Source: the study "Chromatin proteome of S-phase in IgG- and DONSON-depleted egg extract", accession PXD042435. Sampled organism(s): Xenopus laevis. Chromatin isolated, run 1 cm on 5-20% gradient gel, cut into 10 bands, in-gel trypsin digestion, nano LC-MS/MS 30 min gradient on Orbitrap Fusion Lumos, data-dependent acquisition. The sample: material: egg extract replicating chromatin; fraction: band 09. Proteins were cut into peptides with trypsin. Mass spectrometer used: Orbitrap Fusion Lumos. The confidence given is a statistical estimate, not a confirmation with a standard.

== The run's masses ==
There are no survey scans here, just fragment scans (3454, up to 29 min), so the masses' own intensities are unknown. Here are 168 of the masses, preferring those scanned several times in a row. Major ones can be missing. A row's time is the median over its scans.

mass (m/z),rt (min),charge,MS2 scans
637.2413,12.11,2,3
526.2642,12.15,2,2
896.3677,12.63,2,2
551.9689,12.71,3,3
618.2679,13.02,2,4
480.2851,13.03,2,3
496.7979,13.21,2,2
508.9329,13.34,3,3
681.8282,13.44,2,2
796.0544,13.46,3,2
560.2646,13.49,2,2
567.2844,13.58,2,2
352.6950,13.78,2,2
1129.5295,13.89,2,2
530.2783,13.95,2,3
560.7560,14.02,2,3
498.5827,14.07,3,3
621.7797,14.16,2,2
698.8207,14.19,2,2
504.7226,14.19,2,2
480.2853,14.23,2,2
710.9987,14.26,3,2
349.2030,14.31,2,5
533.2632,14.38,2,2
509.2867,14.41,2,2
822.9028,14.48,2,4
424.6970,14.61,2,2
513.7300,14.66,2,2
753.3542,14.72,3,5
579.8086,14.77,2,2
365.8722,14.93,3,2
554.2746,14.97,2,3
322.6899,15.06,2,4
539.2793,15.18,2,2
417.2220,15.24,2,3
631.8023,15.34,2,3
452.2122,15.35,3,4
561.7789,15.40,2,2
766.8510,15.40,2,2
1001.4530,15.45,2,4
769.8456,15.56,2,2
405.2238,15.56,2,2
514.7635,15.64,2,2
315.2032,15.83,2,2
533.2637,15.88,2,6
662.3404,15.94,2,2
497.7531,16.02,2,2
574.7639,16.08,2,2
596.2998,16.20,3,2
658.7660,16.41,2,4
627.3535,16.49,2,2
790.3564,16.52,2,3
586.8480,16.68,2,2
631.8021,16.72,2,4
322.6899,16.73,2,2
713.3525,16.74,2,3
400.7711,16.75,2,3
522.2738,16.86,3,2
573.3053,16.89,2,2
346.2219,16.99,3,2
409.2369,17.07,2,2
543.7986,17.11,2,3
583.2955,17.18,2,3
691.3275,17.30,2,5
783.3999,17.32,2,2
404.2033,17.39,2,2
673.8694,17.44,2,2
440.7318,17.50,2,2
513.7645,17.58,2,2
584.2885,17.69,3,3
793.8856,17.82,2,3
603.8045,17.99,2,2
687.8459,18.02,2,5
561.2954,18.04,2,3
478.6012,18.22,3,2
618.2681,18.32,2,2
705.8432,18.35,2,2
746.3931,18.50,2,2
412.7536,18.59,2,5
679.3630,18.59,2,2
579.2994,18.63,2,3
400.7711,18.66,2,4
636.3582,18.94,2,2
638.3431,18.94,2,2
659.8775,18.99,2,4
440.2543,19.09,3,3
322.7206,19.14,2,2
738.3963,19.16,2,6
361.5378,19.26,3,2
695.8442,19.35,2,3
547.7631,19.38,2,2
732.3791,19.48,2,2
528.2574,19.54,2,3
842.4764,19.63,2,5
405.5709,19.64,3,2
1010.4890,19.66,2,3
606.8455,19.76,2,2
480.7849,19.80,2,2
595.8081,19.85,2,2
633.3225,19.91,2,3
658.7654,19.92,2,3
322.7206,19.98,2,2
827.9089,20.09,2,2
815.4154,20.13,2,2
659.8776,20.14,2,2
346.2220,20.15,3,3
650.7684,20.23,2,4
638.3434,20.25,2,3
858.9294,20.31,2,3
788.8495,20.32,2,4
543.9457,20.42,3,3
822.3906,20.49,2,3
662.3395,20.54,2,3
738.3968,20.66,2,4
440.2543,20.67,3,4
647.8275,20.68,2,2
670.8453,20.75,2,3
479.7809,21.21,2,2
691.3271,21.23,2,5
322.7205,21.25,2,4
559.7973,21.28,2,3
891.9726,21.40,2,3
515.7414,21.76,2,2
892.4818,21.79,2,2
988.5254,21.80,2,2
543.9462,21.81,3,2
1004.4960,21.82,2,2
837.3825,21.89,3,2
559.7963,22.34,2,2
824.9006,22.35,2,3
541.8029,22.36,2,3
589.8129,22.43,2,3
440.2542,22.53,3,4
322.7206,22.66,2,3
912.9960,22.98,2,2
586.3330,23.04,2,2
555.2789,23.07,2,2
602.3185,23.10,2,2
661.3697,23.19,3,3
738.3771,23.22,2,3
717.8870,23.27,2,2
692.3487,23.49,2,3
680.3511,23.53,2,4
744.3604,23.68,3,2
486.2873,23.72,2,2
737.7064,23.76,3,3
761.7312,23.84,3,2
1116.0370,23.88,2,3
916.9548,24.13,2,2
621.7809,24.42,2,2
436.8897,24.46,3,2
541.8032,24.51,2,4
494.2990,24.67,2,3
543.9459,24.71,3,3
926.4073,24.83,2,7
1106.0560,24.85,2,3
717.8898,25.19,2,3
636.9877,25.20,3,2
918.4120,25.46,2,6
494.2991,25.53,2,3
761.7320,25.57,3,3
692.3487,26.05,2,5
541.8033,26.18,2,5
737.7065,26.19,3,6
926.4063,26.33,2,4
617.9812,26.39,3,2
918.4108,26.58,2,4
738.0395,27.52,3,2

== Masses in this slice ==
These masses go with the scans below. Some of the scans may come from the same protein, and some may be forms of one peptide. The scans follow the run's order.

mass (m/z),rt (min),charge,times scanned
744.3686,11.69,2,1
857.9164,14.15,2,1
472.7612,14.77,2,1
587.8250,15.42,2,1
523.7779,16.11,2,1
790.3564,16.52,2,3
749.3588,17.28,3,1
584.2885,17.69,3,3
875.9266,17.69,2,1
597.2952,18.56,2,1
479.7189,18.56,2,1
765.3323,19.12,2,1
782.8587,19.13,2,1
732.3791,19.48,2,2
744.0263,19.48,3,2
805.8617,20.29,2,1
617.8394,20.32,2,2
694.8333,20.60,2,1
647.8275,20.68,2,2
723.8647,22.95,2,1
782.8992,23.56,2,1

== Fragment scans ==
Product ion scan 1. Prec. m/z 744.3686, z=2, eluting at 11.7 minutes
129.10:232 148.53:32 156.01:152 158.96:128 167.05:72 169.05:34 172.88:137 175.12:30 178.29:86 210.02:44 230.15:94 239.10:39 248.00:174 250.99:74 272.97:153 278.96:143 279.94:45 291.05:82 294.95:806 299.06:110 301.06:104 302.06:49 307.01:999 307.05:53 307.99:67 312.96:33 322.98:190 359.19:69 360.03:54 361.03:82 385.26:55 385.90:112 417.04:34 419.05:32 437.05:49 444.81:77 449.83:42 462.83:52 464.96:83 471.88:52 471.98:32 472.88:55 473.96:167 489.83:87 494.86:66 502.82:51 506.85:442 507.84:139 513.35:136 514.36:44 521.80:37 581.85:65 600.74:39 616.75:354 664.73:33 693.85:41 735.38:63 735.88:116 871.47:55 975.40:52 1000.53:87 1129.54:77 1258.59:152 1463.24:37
Leading candidate: TKEEENEDKPIR (fairly high, 90%)
From: a variant or close relative of 26S proteasome regulatory subunit 7 (psmc2, P46472)
Interpreted peaks:
1258.59,y10
513.35,y4
230.15,b2
1000.53,y8
1129.54,y9
359.19,b3
385.26,y3
871.47,y7
975.40,b8
693.85,y11(2+)
175.12,y1

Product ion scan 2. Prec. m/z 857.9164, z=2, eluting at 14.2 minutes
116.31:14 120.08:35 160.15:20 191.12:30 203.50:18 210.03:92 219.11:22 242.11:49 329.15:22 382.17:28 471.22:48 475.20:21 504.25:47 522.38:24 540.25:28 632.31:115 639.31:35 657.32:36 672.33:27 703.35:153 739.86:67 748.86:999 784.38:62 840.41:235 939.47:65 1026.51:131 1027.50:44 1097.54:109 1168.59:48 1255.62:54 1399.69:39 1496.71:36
Leading candidate: FAPGSSAASVHAGAGGSGAR (high, 99%)
From: a variant or close relative of Keratin, type I cytoskeletal 18-B (krt18-b, Q7SY65)
Interpreted peaks:
748.86,y18(2+)
840.41,y10
703.35,y9
1026.51,y12
632.31,y8
1097.54,y13
739.86,y18-H2O(2+)
939.47,y11
784.38,y19(2+)
1255.62,y15
242.11,int PGS
1168.59,y14
504.25,y6
1496.71,y18
120.08,immonium F
191.12,a2
329.15,int PGSS
219.11,b2

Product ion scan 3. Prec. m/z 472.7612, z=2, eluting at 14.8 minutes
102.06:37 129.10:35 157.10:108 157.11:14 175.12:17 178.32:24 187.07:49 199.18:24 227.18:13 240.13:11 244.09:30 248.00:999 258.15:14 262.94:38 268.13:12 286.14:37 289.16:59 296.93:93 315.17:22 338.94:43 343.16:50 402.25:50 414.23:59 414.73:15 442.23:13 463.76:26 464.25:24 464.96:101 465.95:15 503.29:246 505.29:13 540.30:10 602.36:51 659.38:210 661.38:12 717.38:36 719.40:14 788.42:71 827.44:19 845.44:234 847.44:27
Leading candidate: VGEGVTINR (high, 99%)
From: Histone-lysine N-methyltransferase SUV39H1 (suv39h1, Q6NRE8)
Interpreted peaks:
503.29,y4
845.44,y8
659.38,y6
157.10,b2
788.42,y7
289.16,y2
602.36,y5
343.16,b4
402.25,y3
187.07,int GE
286.14,b3
102.06,immonium E
129.10,a2
244.09,int GEG
463.76,precursor-H2O(2+)
464.25,precursor-NH3(2+)
315.17,a4
827.44,y8-H2O
175.12,y1
258.15,a3
268.13,b3-H2O

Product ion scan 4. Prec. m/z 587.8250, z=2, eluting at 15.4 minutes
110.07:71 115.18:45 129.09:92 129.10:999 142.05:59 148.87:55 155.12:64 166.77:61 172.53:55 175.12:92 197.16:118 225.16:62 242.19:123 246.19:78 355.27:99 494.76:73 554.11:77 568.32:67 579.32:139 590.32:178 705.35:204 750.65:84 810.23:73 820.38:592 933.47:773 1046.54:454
Leading candidate: KLIDDTNISR (high, 99%)
From: Keratin, type I cytoskeletal 18-B (krt18-b, Q7SY65) (or a close relative)
Interpreted peaks:
933.47,y8
820.38,y7
1046.54,y9
705.35,y6
590.32,y5
579.32,precursor-NH3(2+)
242.19,b2
355.27,b3
175.12,y1
225.16,b2-NH3

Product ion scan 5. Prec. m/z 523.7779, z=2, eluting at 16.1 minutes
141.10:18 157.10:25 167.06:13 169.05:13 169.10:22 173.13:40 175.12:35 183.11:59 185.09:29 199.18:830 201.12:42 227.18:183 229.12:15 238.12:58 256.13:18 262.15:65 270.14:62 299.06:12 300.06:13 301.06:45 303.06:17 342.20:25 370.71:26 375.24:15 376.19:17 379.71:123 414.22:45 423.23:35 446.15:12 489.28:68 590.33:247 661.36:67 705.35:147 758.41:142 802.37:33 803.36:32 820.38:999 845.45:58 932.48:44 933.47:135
Compared with scan 4, the neutral mass is about 128.09 Da lighter. Recurring here: that scan's y1, y5, y6, y7 and y8. Shifted by that mass: that scan's b3 to 227.18 (b2 here).
Leading candidate: LIDDTNISR (high, 99%)
From: Keratin, type I cytoskeletal 18-B (krt18-b, Q7SY65) (or a close relative)
Interpreted peaks:
820.38,y7
199.18,a2
590.33,y5
227.18,b2
705.35,y6
933.47,y8
489.28,y4
262.15,y2
175.12,y1
802.37,y7-H2O
342.20,b3
375.24,y3
229.12,int ID
446.15,int DDTN
Probable co-eluting peptide: LSSPATLNSR [z=2] - b2 201.12, y3 376.19, y6 661.36, y7 758.41, y8 845.45, y9 932.48

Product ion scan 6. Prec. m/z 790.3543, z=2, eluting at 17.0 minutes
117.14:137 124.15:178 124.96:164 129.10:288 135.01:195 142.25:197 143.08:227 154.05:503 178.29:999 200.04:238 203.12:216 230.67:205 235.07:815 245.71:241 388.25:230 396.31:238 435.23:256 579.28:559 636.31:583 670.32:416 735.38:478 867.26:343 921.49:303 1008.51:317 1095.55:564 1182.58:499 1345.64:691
Leading candidate: SM(ox)YSSSSVVGGSPYR (high, 99%)
From: Keratin, type I cytoskeletal 18-B (krt18-b, Q7SY65) (or a close relative)
Interpreted peaks:
235.07,b2
1345.64,y13
636.31,y6
1095.55,y11
579.28,y5
1182.58,y12
735.38,y7
1008.51,y10
921.49,y9
435.23,y3

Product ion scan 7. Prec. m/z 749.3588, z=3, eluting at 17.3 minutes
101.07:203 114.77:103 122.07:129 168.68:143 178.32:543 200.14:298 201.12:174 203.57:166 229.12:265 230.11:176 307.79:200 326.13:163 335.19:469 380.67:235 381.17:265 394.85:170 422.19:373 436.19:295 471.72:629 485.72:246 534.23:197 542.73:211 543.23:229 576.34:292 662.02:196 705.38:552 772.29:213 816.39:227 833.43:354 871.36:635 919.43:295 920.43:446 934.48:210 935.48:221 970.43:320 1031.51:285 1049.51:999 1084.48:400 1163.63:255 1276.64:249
Leading candidate: VEEHTM(ox)QVNIDTQELQTSK (high, 98%)
From: Keratin, type I cytoskeletal 18-B (krt18-b, Q7SY65) (or a close relative)
Interpreted peaks:
1049.51,y9
871.36,b7
705.38,y6
335.19,y3
1084.48,b9
833.43,y7
970.43,b8
436.19,b7(2+)
576.34,y5
1031.51,y9-H2O
229.12,b2
1276.64,y11
485.72,b8(2+)
935.48,y8 isotope
542.73,b9(2+)
934.48,y8
101.07,immonium Q
534.23,b9-NH3(2+)
230.11,int TQ
201.12,a2

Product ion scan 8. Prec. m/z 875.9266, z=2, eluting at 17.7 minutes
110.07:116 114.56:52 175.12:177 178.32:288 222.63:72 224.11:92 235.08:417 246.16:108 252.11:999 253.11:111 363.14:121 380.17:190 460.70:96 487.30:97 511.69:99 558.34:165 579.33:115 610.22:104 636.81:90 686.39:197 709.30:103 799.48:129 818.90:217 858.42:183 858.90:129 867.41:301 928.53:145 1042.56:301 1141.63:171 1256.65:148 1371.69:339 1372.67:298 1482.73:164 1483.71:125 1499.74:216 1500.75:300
Leading candidate: NHQDDVNELQAQIAR (high, 99%)
From: Keratin, type I cytoskeletal 18-B (krt18-b, Q7SY65) (or a close relative)
Interpreted peaks:
252.11,b2
235.08,b2-NH3
1371.69,y12
1042.56,y9
867.41,precursor-NH3(2+)
1500.75,y13 isotope
818.90,y14(2+)
1499.74,y13
686.39,y6
380.17,b3
175.12,y1
1141.63,y10
558.34,y5
1482.73,y13-NH3
1256.65,y11
928.53,y8
799.48,y7
363.14,b3-NH3
110.07,immonium H
246.16,y2
610.22,b5
709.30,b6
487.30,y4
224.11,a2

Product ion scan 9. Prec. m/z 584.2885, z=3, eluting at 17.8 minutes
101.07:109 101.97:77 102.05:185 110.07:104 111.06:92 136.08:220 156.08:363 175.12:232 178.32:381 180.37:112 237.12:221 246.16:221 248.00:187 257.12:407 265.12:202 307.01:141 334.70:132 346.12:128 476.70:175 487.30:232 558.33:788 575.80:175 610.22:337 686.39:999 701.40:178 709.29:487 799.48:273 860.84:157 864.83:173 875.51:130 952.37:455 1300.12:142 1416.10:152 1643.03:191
Same neutral mass as scan 8, in a different charge state and at about the same time. Recurring here: that scan's b5, b6, y1, y2, y4, y5, y6 and y7.
Leading candidate: NHQDDVNELQAQIAR (high, 99%)
From: Keratin, type I cytoskeletal 18-B (krt18-b, Q7SY65) (or a close relative)
Interpreted peaks:
686.39,y6
558.33,y5
709.29,b6
952.37,b8
610.22,b5
799.48,y7
175.12,y1
487.30,y4
246.16,y2
102.05,immonium E
476.70,b8(2+)
101.07,immonium Q
110.07,immonium H

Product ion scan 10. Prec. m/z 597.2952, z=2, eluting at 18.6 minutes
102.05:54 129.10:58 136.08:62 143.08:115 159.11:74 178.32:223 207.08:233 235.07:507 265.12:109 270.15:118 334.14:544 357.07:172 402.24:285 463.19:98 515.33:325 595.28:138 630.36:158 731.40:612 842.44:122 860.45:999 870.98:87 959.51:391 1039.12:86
Leading candidate: M(ox)SVETDIGGLR (high, 99%)
From: Keratin, type I cytoskeletal 18-B (krt18-b, Q7SY65) (or a close relative)
Interpreted peaks:
860.45,y8
731.40,y7
334.14,b3
235.07,b2
959.51,y9
515.33,y5
402.24,y4
207.08,a2
630.36,y6
842.44,y8-H2O
270.15,b3-CH4SO
463.19,b4
102.05,immonium E

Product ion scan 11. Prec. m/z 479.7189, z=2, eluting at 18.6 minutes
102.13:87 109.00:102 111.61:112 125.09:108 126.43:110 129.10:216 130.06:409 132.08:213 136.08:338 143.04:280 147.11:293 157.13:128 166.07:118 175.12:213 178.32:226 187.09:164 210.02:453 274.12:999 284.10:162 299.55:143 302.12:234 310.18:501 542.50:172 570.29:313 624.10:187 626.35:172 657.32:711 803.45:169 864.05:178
Leading candidate: DWSPYYK (fairly high, 90%)
From: Keratin, type I cytoskeletal 18-B (krt18-b, Q7SY65) (or a close relative)
Interpreted peaks:
274.12,a2
657.32,y5
310.18,y2
136.08,immonium Y
570.29,y4
147.11,y1
302.12,b2
129.10,y1-H2O
284.10,b2-H2O

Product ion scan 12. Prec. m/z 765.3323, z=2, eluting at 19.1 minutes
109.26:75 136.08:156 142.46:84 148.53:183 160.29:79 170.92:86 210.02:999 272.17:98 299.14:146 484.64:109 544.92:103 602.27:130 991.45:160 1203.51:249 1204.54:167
Leading candidate: YYPDSESTWEPR (medium, 80%)
From: Histone-lysine N-methyltransferase SUV39H1 (suv39h1, Q6NRE8), if the peptide is right
Interpreted peaks:
1203.51,y10
991.45,y8
136.08,immonium Y
299.14,a2
602.27,y10(2+)
272.17,y2

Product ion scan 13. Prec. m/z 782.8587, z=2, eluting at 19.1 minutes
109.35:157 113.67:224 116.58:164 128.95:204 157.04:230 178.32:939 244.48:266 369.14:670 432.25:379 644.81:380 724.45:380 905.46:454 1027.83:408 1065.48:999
Leading candidate: EEQLC(cam)C(cam)AELGVTR (fairly high, 90%)
From: Histone-lysine N-methyltransferase SUV39H1 (suv39h1, Q6NRE8)
Interpreted peaks:
1065.48,y9
369.14,b3-H2O
905.46,y8
644.81,y11-H2O(2+)
432.25,y4

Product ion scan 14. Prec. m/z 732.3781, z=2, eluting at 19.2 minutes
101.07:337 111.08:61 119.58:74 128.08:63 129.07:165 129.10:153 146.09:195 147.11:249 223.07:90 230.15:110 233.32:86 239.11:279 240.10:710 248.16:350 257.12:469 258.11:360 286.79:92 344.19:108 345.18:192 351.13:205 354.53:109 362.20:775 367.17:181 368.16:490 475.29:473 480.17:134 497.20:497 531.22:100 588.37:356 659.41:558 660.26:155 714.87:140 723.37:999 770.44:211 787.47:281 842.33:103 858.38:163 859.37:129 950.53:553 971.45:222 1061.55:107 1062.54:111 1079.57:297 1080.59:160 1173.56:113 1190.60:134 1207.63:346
Leading candidate: QQQEYQALLNTK (high, 99%)
From: Keratin, type I cytoskeletal 18-B (krt18-b, Q7SY65) (or a close relative)
Interpreted peaks:
723.37,precursor-H2O(2+)
362.20,y3
240.10,b2-NH3
659.41,y6
950.53,y8
497.20,b4-NH3
368.16,b3-NH3
475.29,y4
257.12,b2
258.11,int QE
588.37,y5
248.16,y2
1207.63,y10
101.07,a1
1079.57,y9
787.47,y7
239.11,b2-H2O
147.11,y1
971.45,b8-H2O
770.44,y7-NH3
345.18,y3-NH3
367.17,b3-H2O
858.38,b7-H2O
660.26,b5-NH3
129.10,y1-H2O
1190.60,y10-NH3
1062.54,y9-NH3
230.15,y2-H2O
344.19,y3-H2O

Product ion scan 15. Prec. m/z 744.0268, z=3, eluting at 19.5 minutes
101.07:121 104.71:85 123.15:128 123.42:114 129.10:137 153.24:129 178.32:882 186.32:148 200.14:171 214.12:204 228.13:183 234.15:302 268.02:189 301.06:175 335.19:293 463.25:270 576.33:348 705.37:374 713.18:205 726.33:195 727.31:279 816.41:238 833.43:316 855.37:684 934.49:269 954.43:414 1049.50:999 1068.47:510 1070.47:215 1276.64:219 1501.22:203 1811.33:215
Relative to scan 7, the neutral mass is about 16.00 Da lighter. The peaks in common include that scan's y3, y5, y6, y7, y8, y9 and y11. Moved by the same mass: that scan's b7 to 855.37, b8 to 954.43, b9 to 1068.47.
Leading candidate: VEEHTMQVNIDTQELQTSK (high, 99%)
From: Keratin, type I cytoskeletal 18-B (krt18-b, Q7SY65) (or a close relative)
Interpreted peaks:
1049.50,y9
855.37,b7
1068.47,b9
954.43,b8
705.37,y6
576.33,y5
833.43,y7
234.15,y2
335.19,y3
727.31,b6
463.25,y4
934.49,y8
816.41,y7-NH3
1276.64,y11
214.12,int VN
228.13,int QV
200.14,int QV-CO
129.10,y1-H2O
101.07,immonium Q

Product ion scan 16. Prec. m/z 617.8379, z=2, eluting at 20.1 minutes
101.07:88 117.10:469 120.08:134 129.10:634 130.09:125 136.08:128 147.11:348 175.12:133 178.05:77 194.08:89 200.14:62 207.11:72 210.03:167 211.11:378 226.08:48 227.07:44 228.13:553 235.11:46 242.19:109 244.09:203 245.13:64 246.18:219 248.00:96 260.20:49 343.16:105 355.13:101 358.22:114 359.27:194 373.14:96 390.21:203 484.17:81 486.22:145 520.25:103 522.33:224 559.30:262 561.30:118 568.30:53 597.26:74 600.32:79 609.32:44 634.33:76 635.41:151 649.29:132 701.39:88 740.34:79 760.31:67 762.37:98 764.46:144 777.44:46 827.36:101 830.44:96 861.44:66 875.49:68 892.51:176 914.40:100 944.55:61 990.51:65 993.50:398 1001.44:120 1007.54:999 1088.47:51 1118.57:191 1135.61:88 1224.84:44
Leading candidate: VQDQELYLVK (high, 99%)
From: Histone-lysine N-methyltransferase SUV39H1 (suv39h1, Q6NRE8)
Interpreted peaks:
1007.54,y8
129.10,y1-H2O
228.13,b2
211.11,b2-NH3
147.11,y1
559.30,y9-H2O(2+)
522.33,y4
246.18,y2
244.09,int QD
359.27,y3
1118.57,y9-NH3
892.51,y7
635.41,y5
486.22,int DQEL
764.46,y6
136.08,immonium Y
130.09,y1-NH3
343.16,b3
355.13,int DQE-H2O
373.14,int DQE
101.07,immonium Q
875.49,y7-NH3
990.51,y8-NH3
200.14,a2
568.30,y9(2+)
609.32,precursor-NH3(2+)

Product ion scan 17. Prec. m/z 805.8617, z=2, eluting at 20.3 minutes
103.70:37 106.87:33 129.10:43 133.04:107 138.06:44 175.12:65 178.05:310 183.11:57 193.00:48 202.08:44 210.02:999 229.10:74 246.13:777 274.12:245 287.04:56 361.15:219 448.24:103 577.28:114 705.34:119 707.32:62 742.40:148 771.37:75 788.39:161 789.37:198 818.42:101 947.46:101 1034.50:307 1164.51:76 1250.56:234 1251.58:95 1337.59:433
Leading candidate: C(cam)LSSESELQELC(cam)R (high, 99%)
From: Histone-lysine N-methyltransferase SUV39H1 (suv39h1, Q6NRE8)
Interpreted peaks:
246.13,a2
1337.59,y11
1034.50,y8
274.12,b2
1250.56,y10
361.15,b3
705.34,y5
577.28,y4
133.04,a1
448.24,y3
818.42,y6
947.46,y7
175.12,y1

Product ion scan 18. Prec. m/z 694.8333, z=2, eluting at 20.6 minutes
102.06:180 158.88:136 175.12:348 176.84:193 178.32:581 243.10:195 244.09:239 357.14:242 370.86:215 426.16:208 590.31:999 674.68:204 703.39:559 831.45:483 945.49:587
Leading candidate: (ac)-AENSNGALGC(cam)VVR (high, 99%)
From: Histone-lysine N-methyltransferase SUV39H1 (suv39h1, Q6NRE8)
Interpreted peaks:
590.31,y5
945.49,y9
703.39,y6
831.45,y8
175.12,y1
357.14,b3
244.09,int EN
426.16,b4-H2O
243.10,b2
102.06,immonium E

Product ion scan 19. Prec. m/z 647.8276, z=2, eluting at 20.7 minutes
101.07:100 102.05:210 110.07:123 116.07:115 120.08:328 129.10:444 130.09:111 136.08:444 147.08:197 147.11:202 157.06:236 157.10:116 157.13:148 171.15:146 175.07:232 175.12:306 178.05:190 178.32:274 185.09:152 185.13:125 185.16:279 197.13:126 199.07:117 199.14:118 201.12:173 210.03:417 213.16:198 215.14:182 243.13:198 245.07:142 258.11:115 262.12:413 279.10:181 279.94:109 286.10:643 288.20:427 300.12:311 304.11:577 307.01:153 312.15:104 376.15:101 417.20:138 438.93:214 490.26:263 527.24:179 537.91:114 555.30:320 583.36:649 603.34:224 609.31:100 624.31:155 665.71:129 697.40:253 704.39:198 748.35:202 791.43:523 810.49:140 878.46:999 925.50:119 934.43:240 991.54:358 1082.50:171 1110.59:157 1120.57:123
Leading candidate: SSELSSTISDLR (high, 99%)
From: Outer dense fiber protein 2 (odf2, Q5PQ23)
Interpreted peaks:
878.46,y8
286.10,b3-H2O
304.11,b3
791.43,y7
288.20,y2
991.54,y9
175.12,y1
490.26,y4
157.06,b2-H2O
175.07,b2
603.34,y5
102.05,immonium E
704.39,y6
147.08,a2
417.20,b4
1120.57,y10

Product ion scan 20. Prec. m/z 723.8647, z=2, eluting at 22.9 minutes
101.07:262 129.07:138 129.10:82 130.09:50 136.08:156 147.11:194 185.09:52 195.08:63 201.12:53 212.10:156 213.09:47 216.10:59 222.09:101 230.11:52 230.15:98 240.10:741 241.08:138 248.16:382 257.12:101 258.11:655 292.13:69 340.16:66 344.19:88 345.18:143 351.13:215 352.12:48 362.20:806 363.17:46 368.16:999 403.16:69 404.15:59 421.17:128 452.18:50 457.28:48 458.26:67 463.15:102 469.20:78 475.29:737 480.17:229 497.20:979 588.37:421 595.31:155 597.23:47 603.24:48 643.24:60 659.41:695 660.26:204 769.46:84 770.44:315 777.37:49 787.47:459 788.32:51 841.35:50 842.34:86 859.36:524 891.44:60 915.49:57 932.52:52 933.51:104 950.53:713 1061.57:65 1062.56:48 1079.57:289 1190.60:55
Relative to scan 14, this peptide measures about 17.03 Da lighter. Shared peaks include scan 14's y2, y3, y4, y5, y6, y7, y8 and y9. Shifted by that mass: scan 14's b2 to 240.10.
Leading candidate: (pyro)-QQQEYQALLNTK (high, 99%)
From: Keratin, type I cytoskeletal 18-B (krt18-b, Q7SY65) (or a close relative)
Interpreted peaks:
368.16,b3
497.20,b4
362.20,y3
240.10,b2
475.29,y4
950.53,y8
659.41,y6
258.11,int QE
859.36,b7
787.47,y7
588.37,y5
248.16,y2
770.44,y7-NH3
1079.57,y9
101.07,immonium Q
480.17,b4-NH3
351.13,b3-NH3
660.26,b5
147.11,y1
136.08,immonium Y
212.10,a2
595.31,y10-H2O(2+)
345.18,y3-NH3
421.17,int QEY
933.51,y8-NH3
257.12,int QQ
222.09,b2-H2O
230.15,y2-H2O
344.19,y3-H2O
769.46,y7-H2O
129.10,y1-H2O
469.20,a4
403.16,int QEY-H2O
292.13,int YQ
458.26,y4-NH3
340.16,a3
1061.57,y9-H2O
643.24,b5-NH3
216.10,int NT
1190.60,y10-NH3
230.11,int QE-CO
932.52,y8-H2O
788.32,b6
841.35,b7-H2O
130.09,y1-NH3
457.28,y4-H2O
363.17,int YQA

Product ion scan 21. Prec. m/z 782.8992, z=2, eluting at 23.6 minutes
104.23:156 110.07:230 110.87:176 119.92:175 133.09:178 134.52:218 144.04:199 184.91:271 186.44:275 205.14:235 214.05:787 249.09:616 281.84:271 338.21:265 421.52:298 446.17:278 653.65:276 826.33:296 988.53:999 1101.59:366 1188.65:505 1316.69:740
Leading candidate: TM(ox)QSLEIELESLR (fairly high, 90%)
From: Keratin, type I cytoskeletal 18-B (krt18-b, Q7SY65) (or a close relative)
Interpreted peaks:
988.53,y8
1316.69,y11
249.09,b2
1188.65,y10
1101.59,y9
446.17,b4-H2O

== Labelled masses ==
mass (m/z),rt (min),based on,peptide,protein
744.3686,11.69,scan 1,TKEEENEDKPIR,a variant or close relative of psmc2
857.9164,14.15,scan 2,FAPGSSAASVHAGAGGSGAR,a variant or close relative of krt18-b
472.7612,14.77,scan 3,VGEGVTINR,suv39h1
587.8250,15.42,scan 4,KLIDDTNISR,krt18-b (or a close relative)
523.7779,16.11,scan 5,LIDDTNISR,krt18-b (or a close relative)
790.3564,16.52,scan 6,SM(ox)YSSSSVVGGSPYR,krt18-b (or a close relative)
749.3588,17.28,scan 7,VEEHTM(ox)QVNIDTQELQTSK,krt18-b (or a close relative)
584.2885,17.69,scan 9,NHQDDVNELQAQIAR,krt18-b (or a close relative)
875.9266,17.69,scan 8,NHQDDVNELQAQIAR,krt18-b (or a close relative)
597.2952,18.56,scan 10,M(ox)SVETDIGGLR,krt18-b (or a close relative)
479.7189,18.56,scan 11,DWSPYYK,krt18-b (or a close relative)
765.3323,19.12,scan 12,YYPDSESTWEPR (uncertain),"suv39h1, if the peptide is right"
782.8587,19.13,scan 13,EEQLC(cam)C(cam)AELGVTR,suv39h1
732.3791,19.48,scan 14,QQQEYQALLNTK,krt18-b (or a close relative)
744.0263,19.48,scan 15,VEEHTMQVNIDTQELQTSK,krt18-b (or a close relative)
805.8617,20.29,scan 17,C(cam)LSSESELQELC(cam)R,suv39h1
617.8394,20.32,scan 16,VQDQELYLVK,suv39h1
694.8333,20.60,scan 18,(ac)-AENSNGALGC(cam)VVR,suv39h1
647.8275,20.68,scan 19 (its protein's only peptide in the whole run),SSELSSTISDLR,odf2 (rests on one peptide)
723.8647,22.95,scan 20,(pyro)-QQQEYQALLNTK,krt18-b (or a close relative)
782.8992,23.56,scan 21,TM(ox)QSLEIELESLR,krt18-b (or a close relative)

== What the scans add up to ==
- Scans 2, 4, 5, 6, 7, 8, 9, 10, 11, 14, 15, 20 and 21: 10 peptides of Keratin, type I cytoskeletal 18-B (krt18-b, Q7SY65) or of its close relatives.
- Scans 3, 13, 16, 17 and 18: 5 peptides of Histone-lysine N-methyltransferase SUV39H1 (suv39h1, Q6NRE8). These scans cover residues 2-40, 57-66 and 178-186 of its 421 residues. Scan 12 may belong here too.